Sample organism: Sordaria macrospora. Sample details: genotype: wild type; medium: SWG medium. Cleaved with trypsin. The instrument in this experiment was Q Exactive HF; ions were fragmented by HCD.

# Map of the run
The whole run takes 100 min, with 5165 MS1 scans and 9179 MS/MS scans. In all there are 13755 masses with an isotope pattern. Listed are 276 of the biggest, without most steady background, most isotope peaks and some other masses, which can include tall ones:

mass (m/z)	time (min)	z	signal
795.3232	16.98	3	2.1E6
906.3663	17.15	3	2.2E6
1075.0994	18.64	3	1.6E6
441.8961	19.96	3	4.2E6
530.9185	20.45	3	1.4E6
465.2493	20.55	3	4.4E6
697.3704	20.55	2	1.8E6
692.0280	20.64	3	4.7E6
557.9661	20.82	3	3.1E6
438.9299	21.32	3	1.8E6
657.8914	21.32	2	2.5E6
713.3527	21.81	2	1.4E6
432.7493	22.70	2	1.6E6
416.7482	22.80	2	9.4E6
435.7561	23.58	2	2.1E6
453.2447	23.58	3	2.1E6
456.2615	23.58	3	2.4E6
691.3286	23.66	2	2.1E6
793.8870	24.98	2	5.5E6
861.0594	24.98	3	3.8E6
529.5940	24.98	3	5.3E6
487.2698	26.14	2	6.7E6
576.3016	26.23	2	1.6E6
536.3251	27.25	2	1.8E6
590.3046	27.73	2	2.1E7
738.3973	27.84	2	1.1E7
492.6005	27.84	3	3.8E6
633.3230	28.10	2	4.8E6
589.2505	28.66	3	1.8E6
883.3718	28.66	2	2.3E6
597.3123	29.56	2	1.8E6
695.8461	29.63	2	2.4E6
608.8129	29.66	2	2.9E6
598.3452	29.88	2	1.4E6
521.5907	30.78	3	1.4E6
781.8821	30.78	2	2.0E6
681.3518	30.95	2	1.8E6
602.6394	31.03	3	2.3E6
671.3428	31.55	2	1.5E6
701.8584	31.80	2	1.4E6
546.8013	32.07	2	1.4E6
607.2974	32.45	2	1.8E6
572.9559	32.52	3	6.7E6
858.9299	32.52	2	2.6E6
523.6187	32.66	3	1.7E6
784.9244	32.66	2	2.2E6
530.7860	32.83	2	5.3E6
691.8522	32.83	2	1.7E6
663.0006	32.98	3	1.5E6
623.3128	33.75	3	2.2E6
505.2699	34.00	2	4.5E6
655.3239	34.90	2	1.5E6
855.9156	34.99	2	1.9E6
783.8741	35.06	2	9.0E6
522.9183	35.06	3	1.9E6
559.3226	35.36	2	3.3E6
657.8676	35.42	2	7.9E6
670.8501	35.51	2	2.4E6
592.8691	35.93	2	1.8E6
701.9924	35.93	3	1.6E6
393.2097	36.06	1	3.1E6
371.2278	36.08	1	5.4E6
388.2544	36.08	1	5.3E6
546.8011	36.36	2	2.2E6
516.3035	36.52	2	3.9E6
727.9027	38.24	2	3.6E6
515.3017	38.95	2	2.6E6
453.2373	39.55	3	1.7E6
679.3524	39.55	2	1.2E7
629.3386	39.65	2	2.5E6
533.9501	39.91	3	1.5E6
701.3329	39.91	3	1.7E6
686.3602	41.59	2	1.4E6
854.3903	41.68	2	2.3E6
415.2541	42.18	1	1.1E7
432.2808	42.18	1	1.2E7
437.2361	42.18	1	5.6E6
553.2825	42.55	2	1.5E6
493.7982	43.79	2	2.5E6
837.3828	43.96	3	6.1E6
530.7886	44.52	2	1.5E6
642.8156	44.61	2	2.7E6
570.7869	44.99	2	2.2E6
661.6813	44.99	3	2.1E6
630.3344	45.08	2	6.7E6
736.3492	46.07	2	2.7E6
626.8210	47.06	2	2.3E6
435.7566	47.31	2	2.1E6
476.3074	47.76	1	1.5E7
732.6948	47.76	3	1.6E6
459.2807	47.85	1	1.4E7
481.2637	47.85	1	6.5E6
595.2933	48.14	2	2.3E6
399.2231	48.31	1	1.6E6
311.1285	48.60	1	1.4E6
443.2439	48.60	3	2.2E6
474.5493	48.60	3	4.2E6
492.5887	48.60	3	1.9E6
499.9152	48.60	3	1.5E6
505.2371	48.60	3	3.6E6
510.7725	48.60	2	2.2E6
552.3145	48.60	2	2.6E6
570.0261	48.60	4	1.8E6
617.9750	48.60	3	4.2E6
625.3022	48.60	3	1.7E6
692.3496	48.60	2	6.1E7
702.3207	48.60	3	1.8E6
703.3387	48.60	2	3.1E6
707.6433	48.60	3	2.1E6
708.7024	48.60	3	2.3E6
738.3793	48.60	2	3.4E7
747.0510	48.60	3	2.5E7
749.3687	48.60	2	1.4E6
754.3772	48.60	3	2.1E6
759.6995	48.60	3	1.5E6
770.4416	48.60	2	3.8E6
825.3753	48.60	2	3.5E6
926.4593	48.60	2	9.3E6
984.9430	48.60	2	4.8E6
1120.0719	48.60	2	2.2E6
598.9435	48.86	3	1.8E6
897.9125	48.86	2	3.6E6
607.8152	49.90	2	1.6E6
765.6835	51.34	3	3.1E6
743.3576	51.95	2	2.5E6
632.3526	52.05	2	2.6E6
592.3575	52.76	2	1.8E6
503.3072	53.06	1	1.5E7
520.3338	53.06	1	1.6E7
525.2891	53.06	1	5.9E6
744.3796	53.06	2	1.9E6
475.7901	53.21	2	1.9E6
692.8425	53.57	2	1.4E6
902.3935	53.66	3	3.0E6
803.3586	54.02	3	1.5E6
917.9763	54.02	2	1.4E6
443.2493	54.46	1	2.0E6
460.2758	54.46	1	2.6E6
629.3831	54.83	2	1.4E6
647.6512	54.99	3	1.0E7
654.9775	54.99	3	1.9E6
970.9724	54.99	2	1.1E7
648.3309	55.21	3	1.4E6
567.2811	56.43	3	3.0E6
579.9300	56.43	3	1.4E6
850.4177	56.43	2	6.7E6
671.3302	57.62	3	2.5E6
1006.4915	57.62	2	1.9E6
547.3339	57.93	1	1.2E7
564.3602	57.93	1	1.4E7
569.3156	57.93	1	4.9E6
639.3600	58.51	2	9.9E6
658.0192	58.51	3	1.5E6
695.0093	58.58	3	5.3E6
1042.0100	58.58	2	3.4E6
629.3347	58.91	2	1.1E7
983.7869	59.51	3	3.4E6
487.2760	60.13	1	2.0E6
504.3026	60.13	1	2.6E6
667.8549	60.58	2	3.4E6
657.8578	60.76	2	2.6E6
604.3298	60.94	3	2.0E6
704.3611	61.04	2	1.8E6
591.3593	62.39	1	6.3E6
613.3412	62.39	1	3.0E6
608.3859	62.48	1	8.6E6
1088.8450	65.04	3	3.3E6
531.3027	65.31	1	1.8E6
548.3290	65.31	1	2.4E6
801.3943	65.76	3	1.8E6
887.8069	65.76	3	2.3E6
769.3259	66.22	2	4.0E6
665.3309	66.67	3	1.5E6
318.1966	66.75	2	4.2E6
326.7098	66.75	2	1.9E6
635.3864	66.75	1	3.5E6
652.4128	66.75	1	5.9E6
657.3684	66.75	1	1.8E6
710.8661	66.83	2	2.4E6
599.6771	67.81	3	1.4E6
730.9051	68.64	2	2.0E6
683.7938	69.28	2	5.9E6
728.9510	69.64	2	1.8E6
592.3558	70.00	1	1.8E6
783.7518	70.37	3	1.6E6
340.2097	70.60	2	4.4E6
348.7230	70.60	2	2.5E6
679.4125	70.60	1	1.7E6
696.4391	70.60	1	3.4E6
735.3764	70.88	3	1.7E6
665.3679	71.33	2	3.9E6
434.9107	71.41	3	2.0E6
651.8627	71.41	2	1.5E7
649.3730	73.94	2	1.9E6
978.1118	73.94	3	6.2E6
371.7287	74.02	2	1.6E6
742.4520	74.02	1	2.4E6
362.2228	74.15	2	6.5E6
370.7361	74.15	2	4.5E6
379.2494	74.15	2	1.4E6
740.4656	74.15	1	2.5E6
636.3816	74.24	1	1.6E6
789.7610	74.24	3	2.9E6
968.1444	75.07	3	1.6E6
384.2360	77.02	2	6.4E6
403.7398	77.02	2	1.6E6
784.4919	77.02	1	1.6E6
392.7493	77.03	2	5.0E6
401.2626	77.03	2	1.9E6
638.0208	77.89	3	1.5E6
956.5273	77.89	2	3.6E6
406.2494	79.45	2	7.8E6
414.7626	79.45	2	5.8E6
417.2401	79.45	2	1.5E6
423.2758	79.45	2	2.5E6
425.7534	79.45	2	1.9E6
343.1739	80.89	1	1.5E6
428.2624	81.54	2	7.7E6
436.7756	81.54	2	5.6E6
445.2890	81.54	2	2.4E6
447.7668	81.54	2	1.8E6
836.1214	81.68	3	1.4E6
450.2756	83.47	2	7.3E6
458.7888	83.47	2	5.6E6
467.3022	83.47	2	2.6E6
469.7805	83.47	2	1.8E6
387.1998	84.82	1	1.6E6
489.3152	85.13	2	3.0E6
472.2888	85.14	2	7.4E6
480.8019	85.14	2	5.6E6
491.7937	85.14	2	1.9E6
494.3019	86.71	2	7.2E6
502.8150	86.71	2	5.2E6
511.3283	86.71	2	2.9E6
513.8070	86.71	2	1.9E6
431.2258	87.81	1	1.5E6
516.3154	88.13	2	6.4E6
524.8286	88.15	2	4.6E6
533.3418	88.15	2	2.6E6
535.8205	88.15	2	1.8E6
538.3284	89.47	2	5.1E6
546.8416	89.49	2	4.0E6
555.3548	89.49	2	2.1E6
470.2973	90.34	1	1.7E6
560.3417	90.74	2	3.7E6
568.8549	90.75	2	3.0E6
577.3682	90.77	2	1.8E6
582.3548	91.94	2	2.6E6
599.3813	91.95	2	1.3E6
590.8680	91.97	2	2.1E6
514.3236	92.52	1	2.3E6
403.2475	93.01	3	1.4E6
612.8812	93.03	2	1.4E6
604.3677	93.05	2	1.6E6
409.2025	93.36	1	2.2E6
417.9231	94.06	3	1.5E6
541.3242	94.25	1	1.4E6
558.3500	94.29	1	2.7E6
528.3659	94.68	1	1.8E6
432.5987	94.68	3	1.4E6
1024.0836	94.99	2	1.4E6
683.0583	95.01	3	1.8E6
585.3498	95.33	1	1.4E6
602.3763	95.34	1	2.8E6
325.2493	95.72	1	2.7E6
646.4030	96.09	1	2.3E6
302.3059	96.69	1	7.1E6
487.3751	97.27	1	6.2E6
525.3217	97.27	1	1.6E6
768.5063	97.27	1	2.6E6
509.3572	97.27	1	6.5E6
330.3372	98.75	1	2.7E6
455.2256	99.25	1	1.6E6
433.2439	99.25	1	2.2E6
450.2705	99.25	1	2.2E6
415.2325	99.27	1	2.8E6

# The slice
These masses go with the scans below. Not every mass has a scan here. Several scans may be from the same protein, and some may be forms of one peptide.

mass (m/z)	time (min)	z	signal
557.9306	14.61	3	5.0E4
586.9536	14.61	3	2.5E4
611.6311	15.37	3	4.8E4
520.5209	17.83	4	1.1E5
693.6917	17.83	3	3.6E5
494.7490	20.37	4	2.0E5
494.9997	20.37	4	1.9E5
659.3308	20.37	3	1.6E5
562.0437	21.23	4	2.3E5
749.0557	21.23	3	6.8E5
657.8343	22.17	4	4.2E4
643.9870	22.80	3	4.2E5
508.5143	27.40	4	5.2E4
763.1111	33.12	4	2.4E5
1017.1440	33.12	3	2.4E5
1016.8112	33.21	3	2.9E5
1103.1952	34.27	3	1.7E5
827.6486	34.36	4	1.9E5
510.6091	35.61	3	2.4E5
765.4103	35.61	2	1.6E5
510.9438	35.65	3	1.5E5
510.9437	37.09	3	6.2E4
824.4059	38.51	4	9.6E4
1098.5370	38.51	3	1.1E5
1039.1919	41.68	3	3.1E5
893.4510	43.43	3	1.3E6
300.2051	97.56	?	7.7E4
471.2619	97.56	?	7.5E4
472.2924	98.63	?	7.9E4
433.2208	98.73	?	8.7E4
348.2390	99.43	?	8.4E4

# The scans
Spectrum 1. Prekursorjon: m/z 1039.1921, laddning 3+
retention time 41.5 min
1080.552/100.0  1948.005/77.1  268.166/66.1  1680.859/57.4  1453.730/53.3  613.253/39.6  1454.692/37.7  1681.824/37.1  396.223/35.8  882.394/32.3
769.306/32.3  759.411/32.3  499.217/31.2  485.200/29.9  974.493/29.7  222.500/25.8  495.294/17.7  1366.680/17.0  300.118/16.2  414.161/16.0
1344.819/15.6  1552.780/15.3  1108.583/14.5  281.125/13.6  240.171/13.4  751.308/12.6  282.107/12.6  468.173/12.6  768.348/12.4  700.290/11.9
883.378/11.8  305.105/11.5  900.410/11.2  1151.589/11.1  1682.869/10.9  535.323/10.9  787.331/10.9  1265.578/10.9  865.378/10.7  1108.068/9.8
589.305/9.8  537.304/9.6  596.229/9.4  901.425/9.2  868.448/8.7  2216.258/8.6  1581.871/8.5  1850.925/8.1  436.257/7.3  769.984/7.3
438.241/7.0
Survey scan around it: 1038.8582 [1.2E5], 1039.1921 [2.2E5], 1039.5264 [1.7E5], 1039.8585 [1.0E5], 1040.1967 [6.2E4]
Best match: NPSDAQSSIPAVPAVGAVSTNAPSHGLSQAQR at M+1
How sure: 99%
Protein: Uncharacterized protein (SMACR_06091, A0A8S8ZSS7)
Peaks accounted for: {"589.305": "y5", "759.411": "y7", "1080.552": "y10", "1151.589": "y11", "1366.680": "y13", "1453.730": "y14", "1552.780": "y15", "1680.859": "y17", "1850.925": "y19", "1948.005": "y20", "974.493": "y20^2+", "1108.068": "y23^2+", "414.161": "b4", "485.200": "b5", "613.253": "b6", "700.290": "b7", "787.331": "b8", "900.410": "b9", "281.125": "b3-H2O", "282.107": "b3-NH3", "468.173": "b5-NH3", "596.229": "b6-NH3", "769.306": "b8-H2O", "882.394": "b9-H2O", "883.378": "b9-NH3", "268.166": "PAV internal", "300.118": "PSD internal", "396.223": "PAVGA internal", "436.257": "PAVPA internal", "495.294": "PAVGAV internal", "499.217": "PSDAQ internal", "535.323": "PAVPAV internal"}

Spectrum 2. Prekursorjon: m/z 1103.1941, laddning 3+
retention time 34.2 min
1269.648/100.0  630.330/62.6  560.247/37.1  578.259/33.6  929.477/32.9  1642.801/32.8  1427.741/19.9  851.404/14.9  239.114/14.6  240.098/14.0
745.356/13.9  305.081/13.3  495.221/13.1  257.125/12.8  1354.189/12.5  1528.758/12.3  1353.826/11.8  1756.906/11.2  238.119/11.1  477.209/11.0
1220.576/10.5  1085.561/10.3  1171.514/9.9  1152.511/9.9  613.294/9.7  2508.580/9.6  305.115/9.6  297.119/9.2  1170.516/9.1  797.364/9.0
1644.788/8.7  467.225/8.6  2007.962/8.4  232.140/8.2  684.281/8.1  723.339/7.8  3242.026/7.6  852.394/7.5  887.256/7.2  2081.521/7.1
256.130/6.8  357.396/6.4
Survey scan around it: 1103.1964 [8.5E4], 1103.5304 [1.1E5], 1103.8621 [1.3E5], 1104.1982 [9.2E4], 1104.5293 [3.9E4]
Best match: QQGPTTQQPGDYNHLNTGTPSGVAIDNANVGR
How sure: 90%
Protein: Uncharacterized protein (SMACR_06091, A0A8S8ZSS7)
Peaks accounted for: {"232.140": "y2", "630.330": "y6", "745.356": "y7", "929.477": "y9", "1085.561": "y11", "1269.648": "y13", "1427.741": "y15", "1528.758": "y16", "1642.801": "y17", "257.125": "b2", "613.294": "b6", "239.114": "b2-H2O", "240.098": "b2-NH3", "297.119": "b3-NH3", "495.221": "b5-NH3", "723.339": "b7-H2O", "851.404": "b8-H2O", "852.394": "b8-NH3", "238.119": "GPT-H2O internal", "256.130": "GPT internal"}

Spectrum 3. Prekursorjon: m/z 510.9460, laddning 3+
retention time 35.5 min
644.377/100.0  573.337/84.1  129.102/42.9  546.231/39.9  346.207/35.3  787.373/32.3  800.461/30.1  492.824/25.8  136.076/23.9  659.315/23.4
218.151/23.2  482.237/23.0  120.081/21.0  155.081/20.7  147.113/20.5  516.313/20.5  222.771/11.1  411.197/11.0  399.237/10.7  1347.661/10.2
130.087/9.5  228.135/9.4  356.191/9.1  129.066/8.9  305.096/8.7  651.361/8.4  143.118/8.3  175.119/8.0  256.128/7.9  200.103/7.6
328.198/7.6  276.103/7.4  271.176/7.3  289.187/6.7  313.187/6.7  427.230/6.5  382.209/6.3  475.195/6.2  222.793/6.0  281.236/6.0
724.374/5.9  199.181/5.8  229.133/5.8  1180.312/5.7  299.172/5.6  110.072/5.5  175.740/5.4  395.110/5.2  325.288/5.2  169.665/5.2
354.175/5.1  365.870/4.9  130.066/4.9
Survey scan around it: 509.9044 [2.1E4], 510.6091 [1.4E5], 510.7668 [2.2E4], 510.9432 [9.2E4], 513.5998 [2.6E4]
Best match: AGM(ox)AGAALAGVAGGIGAAK at M+1
How sure: 99%
Protein: Uncharacterized protein (SMACR_06091, A0A8S8ZSS7)
Peaks accounted for: {"147.113": "y1", "218.151": "y2", "289.187": "y3", "346.207": "y4", "516.313": "y6", "573.337": "y7", "644.377": "y8", "800.461": "y10", "129.066": "b2", "276.103": "b3", "475.195": "b6", "546.231": "b7", "659.315": "b8", "787.373": "b10", "129.102": "y1-H2O", "130.087": "y1-NH3", "271.176": "y3-H2O", "328.198": "y4-H2O", "411.197": "b6-CH4SO", "482.237": "b7-CH4SO", "200.103": "AGA internal", "228.135": "AGV internal", "299.172": "AGVA internal", "313.187": "GAAL internal"}

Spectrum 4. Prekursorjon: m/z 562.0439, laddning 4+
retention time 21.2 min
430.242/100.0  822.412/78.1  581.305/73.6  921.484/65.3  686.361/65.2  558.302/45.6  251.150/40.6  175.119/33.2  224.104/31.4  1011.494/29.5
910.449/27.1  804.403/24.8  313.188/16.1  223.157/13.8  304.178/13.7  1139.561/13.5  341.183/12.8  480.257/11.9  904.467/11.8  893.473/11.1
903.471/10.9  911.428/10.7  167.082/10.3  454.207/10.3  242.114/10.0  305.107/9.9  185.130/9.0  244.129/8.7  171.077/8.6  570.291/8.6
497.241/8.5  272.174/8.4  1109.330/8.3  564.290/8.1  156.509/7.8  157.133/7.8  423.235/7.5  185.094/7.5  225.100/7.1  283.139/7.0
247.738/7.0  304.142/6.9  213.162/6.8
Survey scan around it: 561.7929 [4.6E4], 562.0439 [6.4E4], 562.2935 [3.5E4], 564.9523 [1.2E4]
Best match: HLATGTPSGVIAGATSHQQPSAR at M+1
How sure: 99%
Protein: Uncharacterized protein (SMACR_06091, A0A8S8ZSS7)
Peaks accounted for: {"175.119": "y1", "430.242": "y4", "558.302": "y5", "686.361": "y6", "910.449": "y8", "1011.494": "y9", "1139.561": "y11", "570.291": "y11^2+", "251.150": "b2", "423.235": "b4", "480.257": "b5", "581.305": "b6", "822.412": "b9", "921.484": "b10", "497.241": "y9-H2O^2+", "304.178": "b3-H2O", "804.403": "b9-H2O", "903.471": "b10-H2O", "223.157": "a2", "157.133": "LA-CO internal", "167.082": "PS-H2O internal", "185.094": "PS internal", "185.130": "LA internal", "213.162": "VI internal", "224.104": "PSG-H2O internal", "225.100": "SH internal", "242.114": "PSG internal", "244.129": "SGV internal", "313.188": "IAGA internal", "341.183": "PSGV internal", "454.207": "TSHQ internal", "904.467": "b10-H2O isotope"}

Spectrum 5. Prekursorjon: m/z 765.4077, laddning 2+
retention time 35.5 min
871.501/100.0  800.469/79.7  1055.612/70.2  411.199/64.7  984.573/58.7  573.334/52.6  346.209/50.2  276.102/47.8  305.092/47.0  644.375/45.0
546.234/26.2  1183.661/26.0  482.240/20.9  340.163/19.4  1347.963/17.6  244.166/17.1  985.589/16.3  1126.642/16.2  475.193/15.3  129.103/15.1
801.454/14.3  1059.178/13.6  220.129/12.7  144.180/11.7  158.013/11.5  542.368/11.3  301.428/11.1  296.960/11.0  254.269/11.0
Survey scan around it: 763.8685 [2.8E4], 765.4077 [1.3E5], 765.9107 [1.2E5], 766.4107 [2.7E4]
Best match: AGM(ox)AGAALAGVAGGIGAAK
How sure: 99%
Protein: Uncharacterized protein (SMACR_06091, A0A8S8ZSS7)
Peaks accounted for: {"346.209": "y4", "573.334": "y7", "644.375": "y8", "800.469": "y10", "871.501": "y11", "984.573": "y12", "1055.612": "y13", "1126.642": "y14", "1183.661": "y15", "276.102": "b3", "475.193": "b6", "546.234": "b7", "129.103": "y1-H2O", "340.163": "b5-CH4SO", "411.199": "b6-CH4SO"}

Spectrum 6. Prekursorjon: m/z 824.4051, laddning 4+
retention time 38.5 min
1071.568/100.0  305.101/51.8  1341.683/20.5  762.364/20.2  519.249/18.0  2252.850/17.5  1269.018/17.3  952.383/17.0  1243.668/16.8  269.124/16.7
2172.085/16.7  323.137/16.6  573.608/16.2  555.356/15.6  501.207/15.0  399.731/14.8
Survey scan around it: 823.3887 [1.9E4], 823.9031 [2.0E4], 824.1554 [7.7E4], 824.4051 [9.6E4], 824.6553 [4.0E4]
Best match: TTSQPGNYNTLASGTPSGVDTTAPVIKDTENR at M+2
How sure: 40%
Runners-up: TTSQPGNYN(deam)TLASGTPSGVDTTAPVIKDTENR at M+1 (10%); TTSQPGN(deam)YNTLASGTPSGVDTTAPVIKDTENR at M+1 (10%); anything else (40%)
The 1 Da shift has two readings: isotope or deamidation.
Protein: Uncharacterized protein (SMACR_06091, A0A8S8ZSS7), if the peptide is right
Peaks accounted for, taking the likeliest candidate: {"519.249": "y4", "762.364": "y6", "1071.568": "y9", "1243.668": "y11", "269.124": "PGN internal"}

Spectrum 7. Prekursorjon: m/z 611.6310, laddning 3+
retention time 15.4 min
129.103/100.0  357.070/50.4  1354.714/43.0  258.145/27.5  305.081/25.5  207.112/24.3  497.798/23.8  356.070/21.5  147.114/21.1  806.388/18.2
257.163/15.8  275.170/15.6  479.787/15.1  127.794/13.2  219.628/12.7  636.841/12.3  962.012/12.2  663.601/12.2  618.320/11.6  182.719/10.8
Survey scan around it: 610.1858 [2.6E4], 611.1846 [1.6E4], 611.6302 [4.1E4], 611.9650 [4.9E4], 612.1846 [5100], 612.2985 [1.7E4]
Best match: KSFSGPSAHQSTDLDQK
How sure: 90%
Protein: Uncharacterized protein (SMACR_06091, A0A8S8ZSS7)
Peaks accounted for: {"147.114": "y1", "275.170": "y2", "618.320": "y5", "806.388": "y7", "129.103": "y1-H2O", "257.163": "y2-H2O", "258.145": "y2-NH3"}

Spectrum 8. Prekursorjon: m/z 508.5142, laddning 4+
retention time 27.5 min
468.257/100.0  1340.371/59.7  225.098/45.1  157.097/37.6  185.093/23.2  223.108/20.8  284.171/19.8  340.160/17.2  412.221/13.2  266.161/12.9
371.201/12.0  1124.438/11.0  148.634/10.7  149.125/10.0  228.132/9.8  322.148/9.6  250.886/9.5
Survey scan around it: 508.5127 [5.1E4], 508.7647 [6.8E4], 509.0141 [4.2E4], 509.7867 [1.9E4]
Best match: SPINPADHM(ox)ILASSLPSHK
How sure: 90%
Protein: Uncharacterized protein (SMACR_06091, A0A8S8ZSS7)
Peaks accounted for: {"284.171": "y2", "371.201": "y3", "468.257": "y4", "185.093": "b2", "412.221": "b4", "266.161": "y2-H2O", "157.097": "a2", "225.098": "SH internal"}

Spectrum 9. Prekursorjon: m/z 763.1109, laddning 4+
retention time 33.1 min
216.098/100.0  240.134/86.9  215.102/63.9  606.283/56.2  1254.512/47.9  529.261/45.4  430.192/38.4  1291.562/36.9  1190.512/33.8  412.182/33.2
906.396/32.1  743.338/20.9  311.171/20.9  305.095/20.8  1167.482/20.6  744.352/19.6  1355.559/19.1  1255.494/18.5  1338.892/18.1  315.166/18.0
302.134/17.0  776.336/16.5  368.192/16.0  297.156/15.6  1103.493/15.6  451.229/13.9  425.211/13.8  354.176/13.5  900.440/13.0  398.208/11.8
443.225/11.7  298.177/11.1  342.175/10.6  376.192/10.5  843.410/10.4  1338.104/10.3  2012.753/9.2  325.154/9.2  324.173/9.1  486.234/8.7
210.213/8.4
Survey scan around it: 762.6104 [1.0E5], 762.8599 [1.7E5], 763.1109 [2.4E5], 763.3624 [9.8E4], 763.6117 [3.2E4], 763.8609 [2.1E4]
Best match: DVSQVTGGVGAPAAAGTGPVTSGGM(ox)YHTENSR at M+2
How sure: 90%
Protein: Uncharacterized protein (SMACR_06091, A0A8S8ZSS7)
Peaks accounted for: {"376.192": "y3", "606.283": "y5", "743.338": "y6", "906.396": "y7", "1167.482": "y10", "1254.512": "y11", "1355.559": "y12", "776.336": "y14^2+", "215.102": "b2", "302.134": "b3", "430.192": "b4", "529.261": "b5", "744.352": "b8", "843.410": "b9", "900.440": "b10", "1190.512": "y11-CH4SO", "1291.562": "y12-CH4SO", "412.182": "b4-H2O", "216.098": "SQ internal", "240.134": "APA internal", "297.156": "GAPA internal", "298.177": "PVT internal", "311.171": "APAA internal", "315.166": "VSQ internal", "368.192": "PAAAG internal"}

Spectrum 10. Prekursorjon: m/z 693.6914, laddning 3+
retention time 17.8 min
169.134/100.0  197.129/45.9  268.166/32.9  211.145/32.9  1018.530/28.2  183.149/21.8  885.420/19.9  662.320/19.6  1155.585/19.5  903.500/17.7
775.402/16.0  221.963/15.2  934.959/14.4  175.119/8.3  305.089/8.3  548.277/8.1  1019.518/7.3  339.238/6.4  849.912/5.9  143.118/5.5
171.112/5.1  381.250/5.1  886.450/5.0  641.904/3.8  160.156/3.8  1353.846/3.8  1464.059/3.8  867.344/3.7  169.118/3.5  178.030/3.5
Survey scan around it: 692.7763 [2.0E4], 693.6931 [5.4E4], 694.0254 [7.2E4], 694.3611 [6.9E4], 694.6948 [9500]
Best match: IPVAVDNNTHDKLNSNTAR
How sure: 99%
Protein: Uncharacterized protein (SMACR_06091, A0A8S8ZSS7)
Peaks accounted for: {"175.119": "y1", "548.277": "y5", "662.320": "y6", "775.402": "y7", "903.500": "y8", "1018.530": "y9", "1155.585": "y10", "849.912": "y15^2+", "885.420": "y16^2+", "934.959": "y17^2+", "211.145": "b2", "381.250": "b4", "183.149": "a2", "143.118": "VA-CO internal", "169.134": "PV-CO internal", "171.112": "VA internal", "197.129": "PV internal", "268.166": "PVA internal"}

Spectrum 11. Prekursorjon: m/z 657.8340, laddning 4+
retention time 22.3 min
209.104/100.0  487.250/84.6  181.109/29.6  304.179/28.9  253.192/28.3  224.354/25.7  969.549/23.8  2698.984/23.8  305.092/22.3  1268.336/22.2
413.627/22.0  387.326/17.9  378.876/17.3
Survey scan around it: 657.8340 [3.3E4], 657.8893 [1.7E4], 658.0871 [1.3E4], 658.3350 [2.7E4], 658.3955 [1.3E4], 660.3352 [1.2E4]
Best match: HALSPPTQHAADFTANPTGVKPNEK
How sure: 60%
Runners-up: anything else (40%)
Protein: Uncharacterized protein (SMACR_06091, A0A8S8ZSS7), if the peptide is right
Peaks accounted for: {"487.250": "y4", "969.549": "y9", "209.104": "b2", "304.179": "b3-H2O", "181.109": "a2"}

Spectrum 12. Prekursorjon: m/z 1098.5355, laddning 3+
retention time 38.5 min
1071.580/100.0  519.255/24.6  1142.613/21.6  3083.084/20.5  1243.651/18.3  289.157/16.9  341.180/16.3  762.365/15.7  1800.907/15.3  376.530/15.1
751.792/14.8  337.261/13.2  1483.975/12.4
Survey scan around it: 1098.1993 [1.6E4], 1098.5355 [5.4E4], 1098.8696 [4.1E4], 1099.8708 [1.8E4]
Best match: TTSQPGNYNTLASGTPSGVDTTAPVIKDTENR at M+1
How sure: 30%
Runners-up: TTSQPGN(deam)YNTLASGTPSGVDTTAPVIKDTENR (10%); TTSQPGNYN(deam)TLASGTPSGVDTTAPVIKDTENR (10%); anything else (50%)
The 1 Da shift has two readings: isotope or deamidation.
Protein: Uncharacterized protein (SMACR_06091, A0A8S8ZSS7), if the peptide is right
Peaks accounted for, taking the likeliest candidate: {"289.157": "y2", "519.255": "y4", "762.365": "y6", "1071.580": "y9", "1142.613": "y10", "1243.651": "y11", "341.180": "PSGV internal"}

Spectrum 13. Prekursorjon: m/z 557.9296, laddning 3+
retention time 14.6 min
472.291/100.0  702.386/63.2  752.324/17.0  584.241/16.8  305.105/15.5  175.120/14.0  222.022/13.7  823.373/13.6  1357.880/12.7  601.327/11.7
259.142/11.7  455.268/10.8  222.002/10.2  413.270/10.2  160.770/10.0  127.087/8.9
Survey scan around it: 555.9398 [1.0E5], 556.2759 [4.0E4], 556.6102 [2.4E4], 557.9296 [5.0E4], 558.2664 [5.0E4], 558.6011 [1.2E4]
Best match: GSHSSAGPAAM(ox)TEPVTR
How sure: 90%
Protein: Uncharacterized protein (SMACR_06091, A0A8S8ZSS7)
Peaks accounted for: {"175.120": "y1", "472.291": "y4", "601.327": "y5", "702.386": "y6", "584.241": "b7", "752.324": "b9", "823.373": "b10", "259.142": "y2-NH3", "455.268": "y4-NH3"}

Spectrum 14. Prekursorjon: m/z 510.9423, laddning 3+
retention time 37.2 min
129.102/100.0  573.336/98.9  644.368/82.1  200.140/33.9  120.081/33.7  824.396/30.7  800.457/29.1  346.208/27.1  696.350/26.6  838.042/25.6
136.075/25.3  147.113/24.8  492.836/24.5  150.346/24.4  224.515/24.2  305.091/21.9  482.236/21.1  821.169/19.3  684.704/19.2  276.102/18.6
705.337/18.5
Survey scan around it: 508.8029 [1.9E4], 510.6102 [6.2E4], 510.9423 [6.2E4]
Best match: AGM(ox)AGAALAGVAGGIGAAK at M+1
How sure: 90%
Protein: Uncharacterized protein (SMACR_06091, A0A8S8ZSS7)
Peaks accounted for: {"147.113": "y1", "346.208": "y4", "573.336": "y7", "644.368": "y8", "800.457": "y10", "276.102": "b3", "129.102": "y1-H2O", "200.140": "y2-H2O", "482.236": "b7-CH4SO"}

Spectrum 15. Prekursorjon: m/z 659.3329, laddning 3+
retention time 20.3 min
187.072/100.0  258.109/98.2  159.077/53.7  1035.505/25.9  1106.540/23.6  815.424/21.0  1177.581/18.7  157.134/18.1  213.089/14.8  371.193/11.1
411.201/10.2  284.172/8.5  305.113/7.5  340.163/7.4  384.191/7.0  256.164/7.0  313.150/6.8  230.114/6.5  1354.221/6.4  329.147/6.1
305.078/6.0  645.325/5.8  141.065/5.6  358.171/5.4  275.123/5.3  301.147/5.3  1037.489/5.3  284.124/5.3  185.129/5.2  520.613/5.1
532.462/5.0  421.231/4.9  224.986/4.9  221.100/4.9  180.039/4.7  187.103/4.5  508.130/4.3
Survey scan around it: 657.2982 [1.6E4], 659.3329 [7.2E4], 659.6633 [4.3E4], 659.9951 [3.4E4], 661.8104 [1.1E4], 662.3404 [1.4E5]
Best match: DAALAAGTGAAAGYGLSHHHK
How sure: 99%
Protein: Uncharacterized protein (SMACR_06091, A0A8S8ZSS7)
Peaks accounted for: {"284.172": "y2", "421.231": "y3", "645.325": "y5", "815.424": "y7", "1035.505": "y9", "1106.540": "y10", "1177.581": "y11", "187.072": "b2", "258.109": "b3", "371.193": "b4", "159.077": "a2", "230.114": "a3", "157.134": "AL-CO internal", "185.129": "AL internal", "256.164": "AAL internal", "275.123": "HH internal"}

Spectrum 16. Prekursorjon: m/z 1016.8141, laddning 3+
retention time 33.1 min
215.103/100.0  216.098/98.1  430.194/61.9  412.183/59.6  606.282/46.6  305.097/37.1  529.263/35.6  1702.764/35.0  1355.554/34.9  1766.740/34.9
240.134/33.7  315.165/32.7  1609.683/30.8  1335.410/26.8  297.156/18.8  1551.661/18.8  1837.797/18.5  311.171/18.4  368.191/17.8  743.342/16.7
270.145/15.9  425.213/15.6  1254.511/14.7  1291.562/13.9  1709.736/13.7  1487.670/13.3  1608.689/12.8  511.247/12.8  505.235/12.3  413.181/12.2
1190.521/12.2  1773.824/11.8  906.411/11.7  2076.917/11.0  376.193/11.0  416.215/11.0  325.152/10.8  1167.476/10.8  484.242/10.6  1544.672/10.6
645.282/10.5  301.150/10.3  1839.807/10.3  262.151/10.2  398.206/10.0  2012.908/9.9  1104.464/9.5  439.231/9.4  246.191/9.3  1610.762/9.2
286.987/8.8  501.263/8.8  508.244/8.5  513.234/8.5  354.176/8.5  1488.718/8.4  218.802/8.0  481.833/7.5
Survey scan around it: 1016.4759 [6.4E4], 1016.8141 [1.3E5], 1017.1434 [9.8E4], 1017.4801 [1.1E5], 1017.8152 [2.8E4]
Best match: DVSQVTGGVGAPAAAGTGPVTSGGM(ox)YHTENSR at M+1
How sure: 99%
Protein: Uncharacterized protein (SMACR_06091, A0A8S8ZSS7)
Peaks accounted for: {"262.151": "y2", "376.193": "y3", "505.235": "y4", "606.282": "y5", "743.342": "y6", "906.411": "y7", "1167.476": "y10", "1254.511": "y11", "1355.554": "y12", "1551.661": "y14", "1608.689": "y15", "1709.736": "y16", "1837.797": "y18", "2076.917": "y21", "215.103": "b2", "430.194": "b4", "529.263": "b5", "1190.521": "y11-CH4SO", "1291.562": "y12-CH4SO", "1702.764": "y17-CH4SO", "412.183": "b4-H2O", "511.247": "b5-H2O", "501.263": "a5", "216.098": "SQ internal", "240.134": "APA internal", "297.156": "GAPA internal", "301.150": "AAGT internal", "311.171": "APAA internal", "315.165": "VSQ internal", "368.191": "PAAAG internal", "416.215": "SQVT internal", "1609.683": "y15 isotope"}

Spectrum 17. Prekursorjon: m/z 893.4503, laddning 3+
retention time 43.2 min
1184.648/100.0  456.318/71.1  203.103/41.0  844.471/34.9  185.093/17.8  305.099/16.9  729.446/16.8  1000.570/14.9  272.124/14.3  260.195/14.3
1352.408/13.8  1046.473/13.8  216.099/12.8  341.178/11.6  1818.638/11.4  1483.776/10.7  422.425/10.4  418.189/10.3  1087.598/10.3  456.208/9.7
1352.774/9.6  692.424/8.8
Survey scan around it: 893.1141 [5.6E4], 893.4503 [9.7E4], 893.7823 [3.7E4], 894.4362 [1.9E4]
Best match: TTSQPGNYNTLASGTPSGVDTTAPVIK at M+1
How sure: 75%
Runners-up: TTSQPGNYN(deam)TLASGTPSGVDTTAPVIK (5%); TTSQPGN(deam)YNTLASGTPSGVDTTAPVIK (5%)
The 1 Da shift has two readings: isotope or deamidation.
Protein: Uncharacterized protein (SMACR_06091, A0A8S8ZSS7)
Peaks accounted for, taking the likeliest candidate: {"260.195": "y2", "456.318": "y4", "729.446": "y7", "844.471": "y8", "1000.570": "y10", "1087.598": "y11", "1184.648": "y12", "203.103": "b2", "418.189": "b4", "1483.776": "y16-NH3", "185.093": "b2-H2O", "272.124": "b3-H2O", "216.099": "SQ internal", "341.178": "PSGV internal", "456.208": "PSGVD internal"}

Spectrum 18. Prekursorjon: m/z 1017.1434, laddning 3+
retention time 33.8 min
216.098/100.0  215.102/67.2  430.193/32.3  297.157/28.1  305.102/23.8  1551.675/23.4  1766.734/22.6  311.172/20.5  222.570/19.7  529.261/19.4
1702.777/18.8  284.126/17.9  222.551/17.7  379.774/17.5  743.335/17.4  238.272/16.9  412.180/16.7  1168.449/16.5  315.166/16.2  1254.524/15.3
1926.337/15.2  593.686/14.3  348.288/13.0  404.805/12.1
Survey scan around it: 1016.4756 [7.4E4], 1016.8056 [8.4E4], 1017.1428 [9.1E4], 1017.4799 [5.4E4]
Best match: DVSQVTGGVGAPAAAGTGPVTSGGM(ox)YHTENSR at M+2
How sure: 60%
Runners-up: anything else (40%)
Protein: Uncharacterized protein (SMACR_06091, A0A8S8ZSS7), if the peptide is right
Peaks accounted for: {"743.335": "y6", "1254.524": "y11", "1551.675": "y14", "215.102": "b2", "430.193": "b4", "529.261": "b5", "1702.777": "y17-CH4SO", "284.126": "b3-H2O", "412.180": "b4-H2O", "216.098": "TGG internal", "297.157": "GAPA internal", "311.172": "APAA internal", "315.166": "VSQ internal"}

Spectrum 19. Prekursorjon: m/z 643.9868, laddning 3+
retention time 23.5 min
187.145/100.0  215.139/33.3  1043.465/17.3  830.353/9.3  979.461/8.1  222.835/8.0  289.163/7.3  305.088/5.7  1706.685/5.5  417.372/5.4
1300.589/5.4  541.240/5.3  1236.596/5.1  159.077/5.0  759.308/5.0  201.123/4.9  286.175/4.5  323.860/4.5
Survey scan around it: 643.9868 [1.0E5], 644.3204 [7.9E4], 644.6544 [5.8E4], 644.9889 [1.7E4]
Best match: TLASGTVTGVNVAAM(ox)HDNR
How sure: 90%
Protein: Uncharacterized protein (SMACR_06091, A0A8S8ZSS7)
Peaks accounted for: {"289.163": "y2", "541.240": "y4", "759.308": "y6", "830.353": "y7", "1043.465": "y9", "1300.589": "y12", "215.139": "b2", "286.175": "b3", "979.461": "y9-CH4SO", "1236.596": "y12-CH4SO", "187.145": "a2", "159.077": "AS internal", "201.123": "TV internal"}

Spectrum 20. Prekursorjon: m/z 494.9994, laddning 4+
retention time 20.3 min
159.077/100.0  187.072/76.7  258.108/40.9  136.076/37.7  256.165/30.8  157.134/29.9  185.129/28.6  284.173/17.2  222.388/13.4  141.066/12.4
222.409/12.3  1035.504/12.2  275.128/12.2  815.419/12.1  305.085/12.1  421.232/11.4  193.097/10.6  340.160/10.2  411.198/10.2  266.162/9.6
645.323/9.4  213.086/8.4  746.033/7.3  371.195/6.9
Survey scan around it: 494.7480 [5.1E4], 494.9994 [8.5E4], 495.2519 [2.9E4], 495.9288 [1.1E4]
Best match: DAALAAGTGAAAGYGLSHHHK at M+1
How sure: 90%
Protein: Uncharacterized protein (SMACR_06091, A0A8S8ZSS7)
Peaks accounted for: {"284.173": "y2", "421.232": "y3", "645.323": "y5", "815.419": "y7", "1035.504": "y9", "187.072": "b2", "258.108": "b3", "371.195": "b4", "266.162": "y2-H2O", "159.077": "a2", "157.134": "AL-CO internal", "185.129": "AL internal", "256.165": "AAL internal", "275.128": "HH internal", "136.076": "Imm-Y"}

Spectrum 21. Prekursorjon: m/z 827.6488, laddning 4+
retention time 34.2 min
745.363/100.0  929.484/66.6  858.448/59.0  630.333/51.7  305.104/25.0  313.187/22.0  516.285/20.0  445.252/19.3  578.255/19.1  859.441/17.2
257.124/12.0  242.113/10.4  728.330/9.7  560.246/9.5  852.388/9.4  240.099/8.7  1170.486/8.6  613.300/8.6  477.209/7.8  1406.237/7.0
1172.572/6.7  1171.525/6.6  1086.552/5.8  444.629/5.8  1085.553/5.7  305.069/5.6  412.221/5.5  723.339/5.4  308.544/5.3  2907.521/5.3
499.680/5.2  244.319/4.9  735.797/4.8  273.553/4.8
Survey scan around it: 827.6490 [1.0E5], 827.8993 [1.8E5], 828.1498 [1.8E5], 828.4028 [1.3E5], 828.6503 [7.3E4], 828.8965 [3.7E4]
Same neutral mass as scan 2, in a different charge state and at about the same time. The peaks in common include that scan's b2, b6, y6, y7, y9 and y11.
Best match: QQGPTTQQPGDYNHLNTGTPSGVAIDNANVGR
How sure: 90%
Protein: Uncharacterized protein (SMACR_06091, A0A8S8ZSS7)
Peaks accounted for: {"445.252": "y4", "516.285": "y5", "630.333": "y6", "745.363": "y7", "858.448": "y8", "929.484": "y9", "1085.553": "y11", "257.124": "b2", "613.300": "b6", "728.330": "y7-NH3", "240.099": "b2-NH3", "723.339": "b7-H2O", "852.388": "b8-NH3", "242.113": "PSG internal", "412.221": "PSGVA internal", "1086.552": "y11 isotope"}

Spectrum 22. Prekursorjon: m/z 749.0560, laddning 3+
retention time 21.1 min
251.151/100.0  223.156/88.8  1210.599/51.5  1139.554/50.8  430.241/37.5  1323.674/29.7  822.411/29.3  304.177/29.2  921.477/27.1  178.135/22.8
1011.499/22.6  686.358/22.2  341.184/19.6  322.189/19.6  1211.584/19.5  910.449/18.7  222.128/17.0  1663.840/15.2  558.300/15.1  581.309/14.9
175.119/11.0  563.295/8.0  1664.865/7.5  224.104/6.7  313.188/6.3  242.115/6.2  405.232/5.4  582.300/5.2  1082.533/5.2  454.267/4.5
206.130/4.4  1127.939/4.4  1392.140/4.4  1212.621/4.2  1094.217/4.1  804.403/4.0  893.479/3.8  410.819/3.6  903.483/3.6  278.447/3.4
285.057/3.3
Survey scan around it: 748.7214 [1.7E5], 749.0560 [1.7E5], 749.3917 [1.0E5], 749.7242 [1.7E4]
Best match: HLATGTPSGVIAGATSHQQPSAR at M+1
How sure: 99%
Protein: Uncharacterized protein (SMACR_06091, A0A8S8ZSS7)
Peaks accounted for: {"175.119": "y1", "430.241": "y4", "558.300": "y5", "686.358": "y6", "910.449": "y8", "1011.499": "y9", "1082.533": "y10", "1139.554": "y11", "1210.599": "y12", "1323.674": "y13", "1663.840": "y17", "251.151": "b2", "322.189": "b3", "581.309": "b6", "822.411": "b9", "921.477": "b10", "304.177": "b3-H2O", "563.295": "b6-H2O", "804.403": "b9-H2O", "223.156": "a2", "893.479": "a10", "224.104": "PSG-H2O internal", "242.115": "PSG internal", "313.188": "IAGA internal", "341.184": "PSGV internal", "454.267": "PSGVI internal"}

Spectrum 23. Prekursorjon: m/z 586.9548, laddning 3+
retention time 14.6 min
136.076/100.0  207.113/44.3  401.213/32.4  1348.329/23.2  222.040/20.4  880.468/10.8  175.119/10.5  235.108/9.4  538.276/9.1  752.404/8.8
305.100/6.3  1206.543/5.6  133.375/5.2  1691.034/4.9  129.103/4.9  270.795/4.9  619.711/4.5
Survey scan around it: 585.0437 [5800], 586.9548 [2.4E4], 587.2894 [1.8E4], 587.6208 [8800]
Best match: YASAEDNKQTIHPER
How sure: 90%
Protein: Uncharacterized protein (SMACR_06091, A0A8S8ZSS7)
Peaks accounted for: {"175.119": "y1", "401.213": "y3", "538.276": "y4", "752.404": "y6", "880.468": "y7", "235.108": "b2", "207.113": "a2", "136.076": "Imm-Y"}

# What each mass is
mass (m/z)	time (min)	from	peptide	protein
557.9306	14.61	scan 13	GSHSSAGPAAM(ox)TEPVTR	Uncharacterized protein (A0A8S8ZSS7)
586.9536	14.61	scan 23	YASAEDNKQTIHPER	Uncharacterized protein (A0A8S8ZSS7)
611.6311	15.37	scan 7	KSFSGPSAHQSTDLDQK	Uncharacterized protein (A0A8S8ZSS7)
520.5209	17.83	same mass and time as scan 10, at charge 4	IPVAVDNNTHDKLNSNTAR	Uncharacterized protein (A0A8S8ZSS7)
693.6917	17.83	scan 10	IPVAVDNNTHDKLNSNTAR	Uncharacterized protein (A0A8S8ZSS7)
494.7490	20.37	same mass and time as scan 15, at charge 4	DAALAAGTGAAAGYGLSHHHK	Uncharacterized protein (A0A8S8ZSS7)
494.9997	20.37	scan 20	DAALAAGTGAAAGYGLSHHHK at M+1	Uncharacterized protein (A0A8S8ZSS7)
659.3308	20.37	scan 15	DAALAAGTGAAAGYGLSHHHK	Uncharacterized protein (A0A8S8ZSS7)
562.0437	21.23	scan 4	HLATGTPSGVIAGATSHQQPSAR at M+1	Uncharacterized protein (A0A8S8ZSS7)
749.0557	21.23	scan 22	HLATGTPSGVIAGATSHQQPSAR at M+1	Uncharacterized protein (A0A8S8ZSS7)
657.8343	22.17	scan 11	HALSPPTQHAADFTANPTGVKPNEK (uncertain)	Uncharacterized protein (A0A8S8ZSS7), if the peptide is right
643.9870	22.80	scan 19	TLASGTVTGVNVAAM(ox)HDNR	Uncharacterized protein (A0A8S8ZSS7)
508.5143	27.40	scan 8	SPINPADHM(ox)ILASSLPSHK	Uncharacterized protein (A0A8S8ZSS7)
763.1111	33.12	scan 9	DVSQVTGGVGAPAAAGTGPVTSGGM(ox)YHTENSR at M+2	Uncharacterized protein (A0A8S8ZSS7)
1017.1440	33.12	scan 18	DVSQVTGGVGAPAAAGTGPVTSGGM(ox)YHTENSR at M+2 (uncertain)	Uncharacterized protein (A0A8S8ZSS7), if the peptide is right
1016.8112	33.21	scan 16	DVSQVTGGVGAPAAAGTGPVTSGGM(ox)YHTENSR at M+1	Uncharacterized protein (A0A8S8ZSS7)
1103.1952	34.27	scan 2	QQGPTTQQPGDYNHLNTGTPSGVAIDNANVGR	Uncharacterized protein (A0A8S8ZSS7)
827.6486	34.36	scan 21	QQGPTTQQPGDYNHLNTGTPSGVAIDNANVGR	Uncharacterized protein (A0A8S8ZSS7)
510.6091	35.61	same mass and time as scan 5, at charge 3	AGM(ox)AGAALAGVAGGIGAAK	Uncharacterized protein (A0A8S8ZSS7)
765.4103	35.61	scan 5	AGM(ox)AGAALAGVAGGIGAAK	Uncharacterized protein (A0A8S8ZSS7)
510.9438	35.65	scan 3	AGM(ox)AGAALAGVAGGIGAAK at M+1	Uncharacterized protein (A0A8S8ZSS7)
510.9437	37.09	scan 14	AGM(ox)AGAALAGVAGGIGAAK at M+1	Uncharacterized protein (A0A8S8ZSS7)
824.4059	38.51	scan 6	TTSQPGNYNTLASGTPSGVDTTAPVIKDTENR at M+2 (only a guess)	Uncharacterized protein (A0A8S8ZSS7), if the peptide is right
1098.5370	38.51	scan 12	TTSQPGNYNTLASGTPSGVDTTAPVIKDTENR at M+1 (only a guess)	Uncharacterized protein (A0A8S8ZSS7), if the peptide is right
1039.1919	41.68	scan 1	NPSDAQSSIPAVPAVGAVSTNAPSHGLSQAQR at M+1	Uncharacterized protein (A0A8S8ZSS7)
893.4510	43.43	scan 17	TTSQPGNYNTLASGTPSGVDTTAPVIK at M+1 (uncertain)	Uncharacterized protein (A0A8S8ZSS7)
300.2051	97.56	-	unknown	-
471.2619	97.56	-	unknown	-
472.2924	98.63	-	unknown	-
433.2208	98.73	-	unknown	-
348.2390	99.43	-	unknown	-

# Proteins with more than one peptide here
- Scans 1, 2, 3, 4, 5, 7, 8, 9, 10, 13, 14, 15, 16, 17, 19, 20, 21, 22 and 23: 13 peptides of Uncharacterized protein (SMACR_06091, A0A8S8ZSS7). These scans cover residues 65-85, 100-116, 130-161, 169-253, 325-351, 357-375, 379-410, 428-450, 495-511 and 523-541 of its 1006 residues. Scans 6, 11, 12 and 18 may belong here too.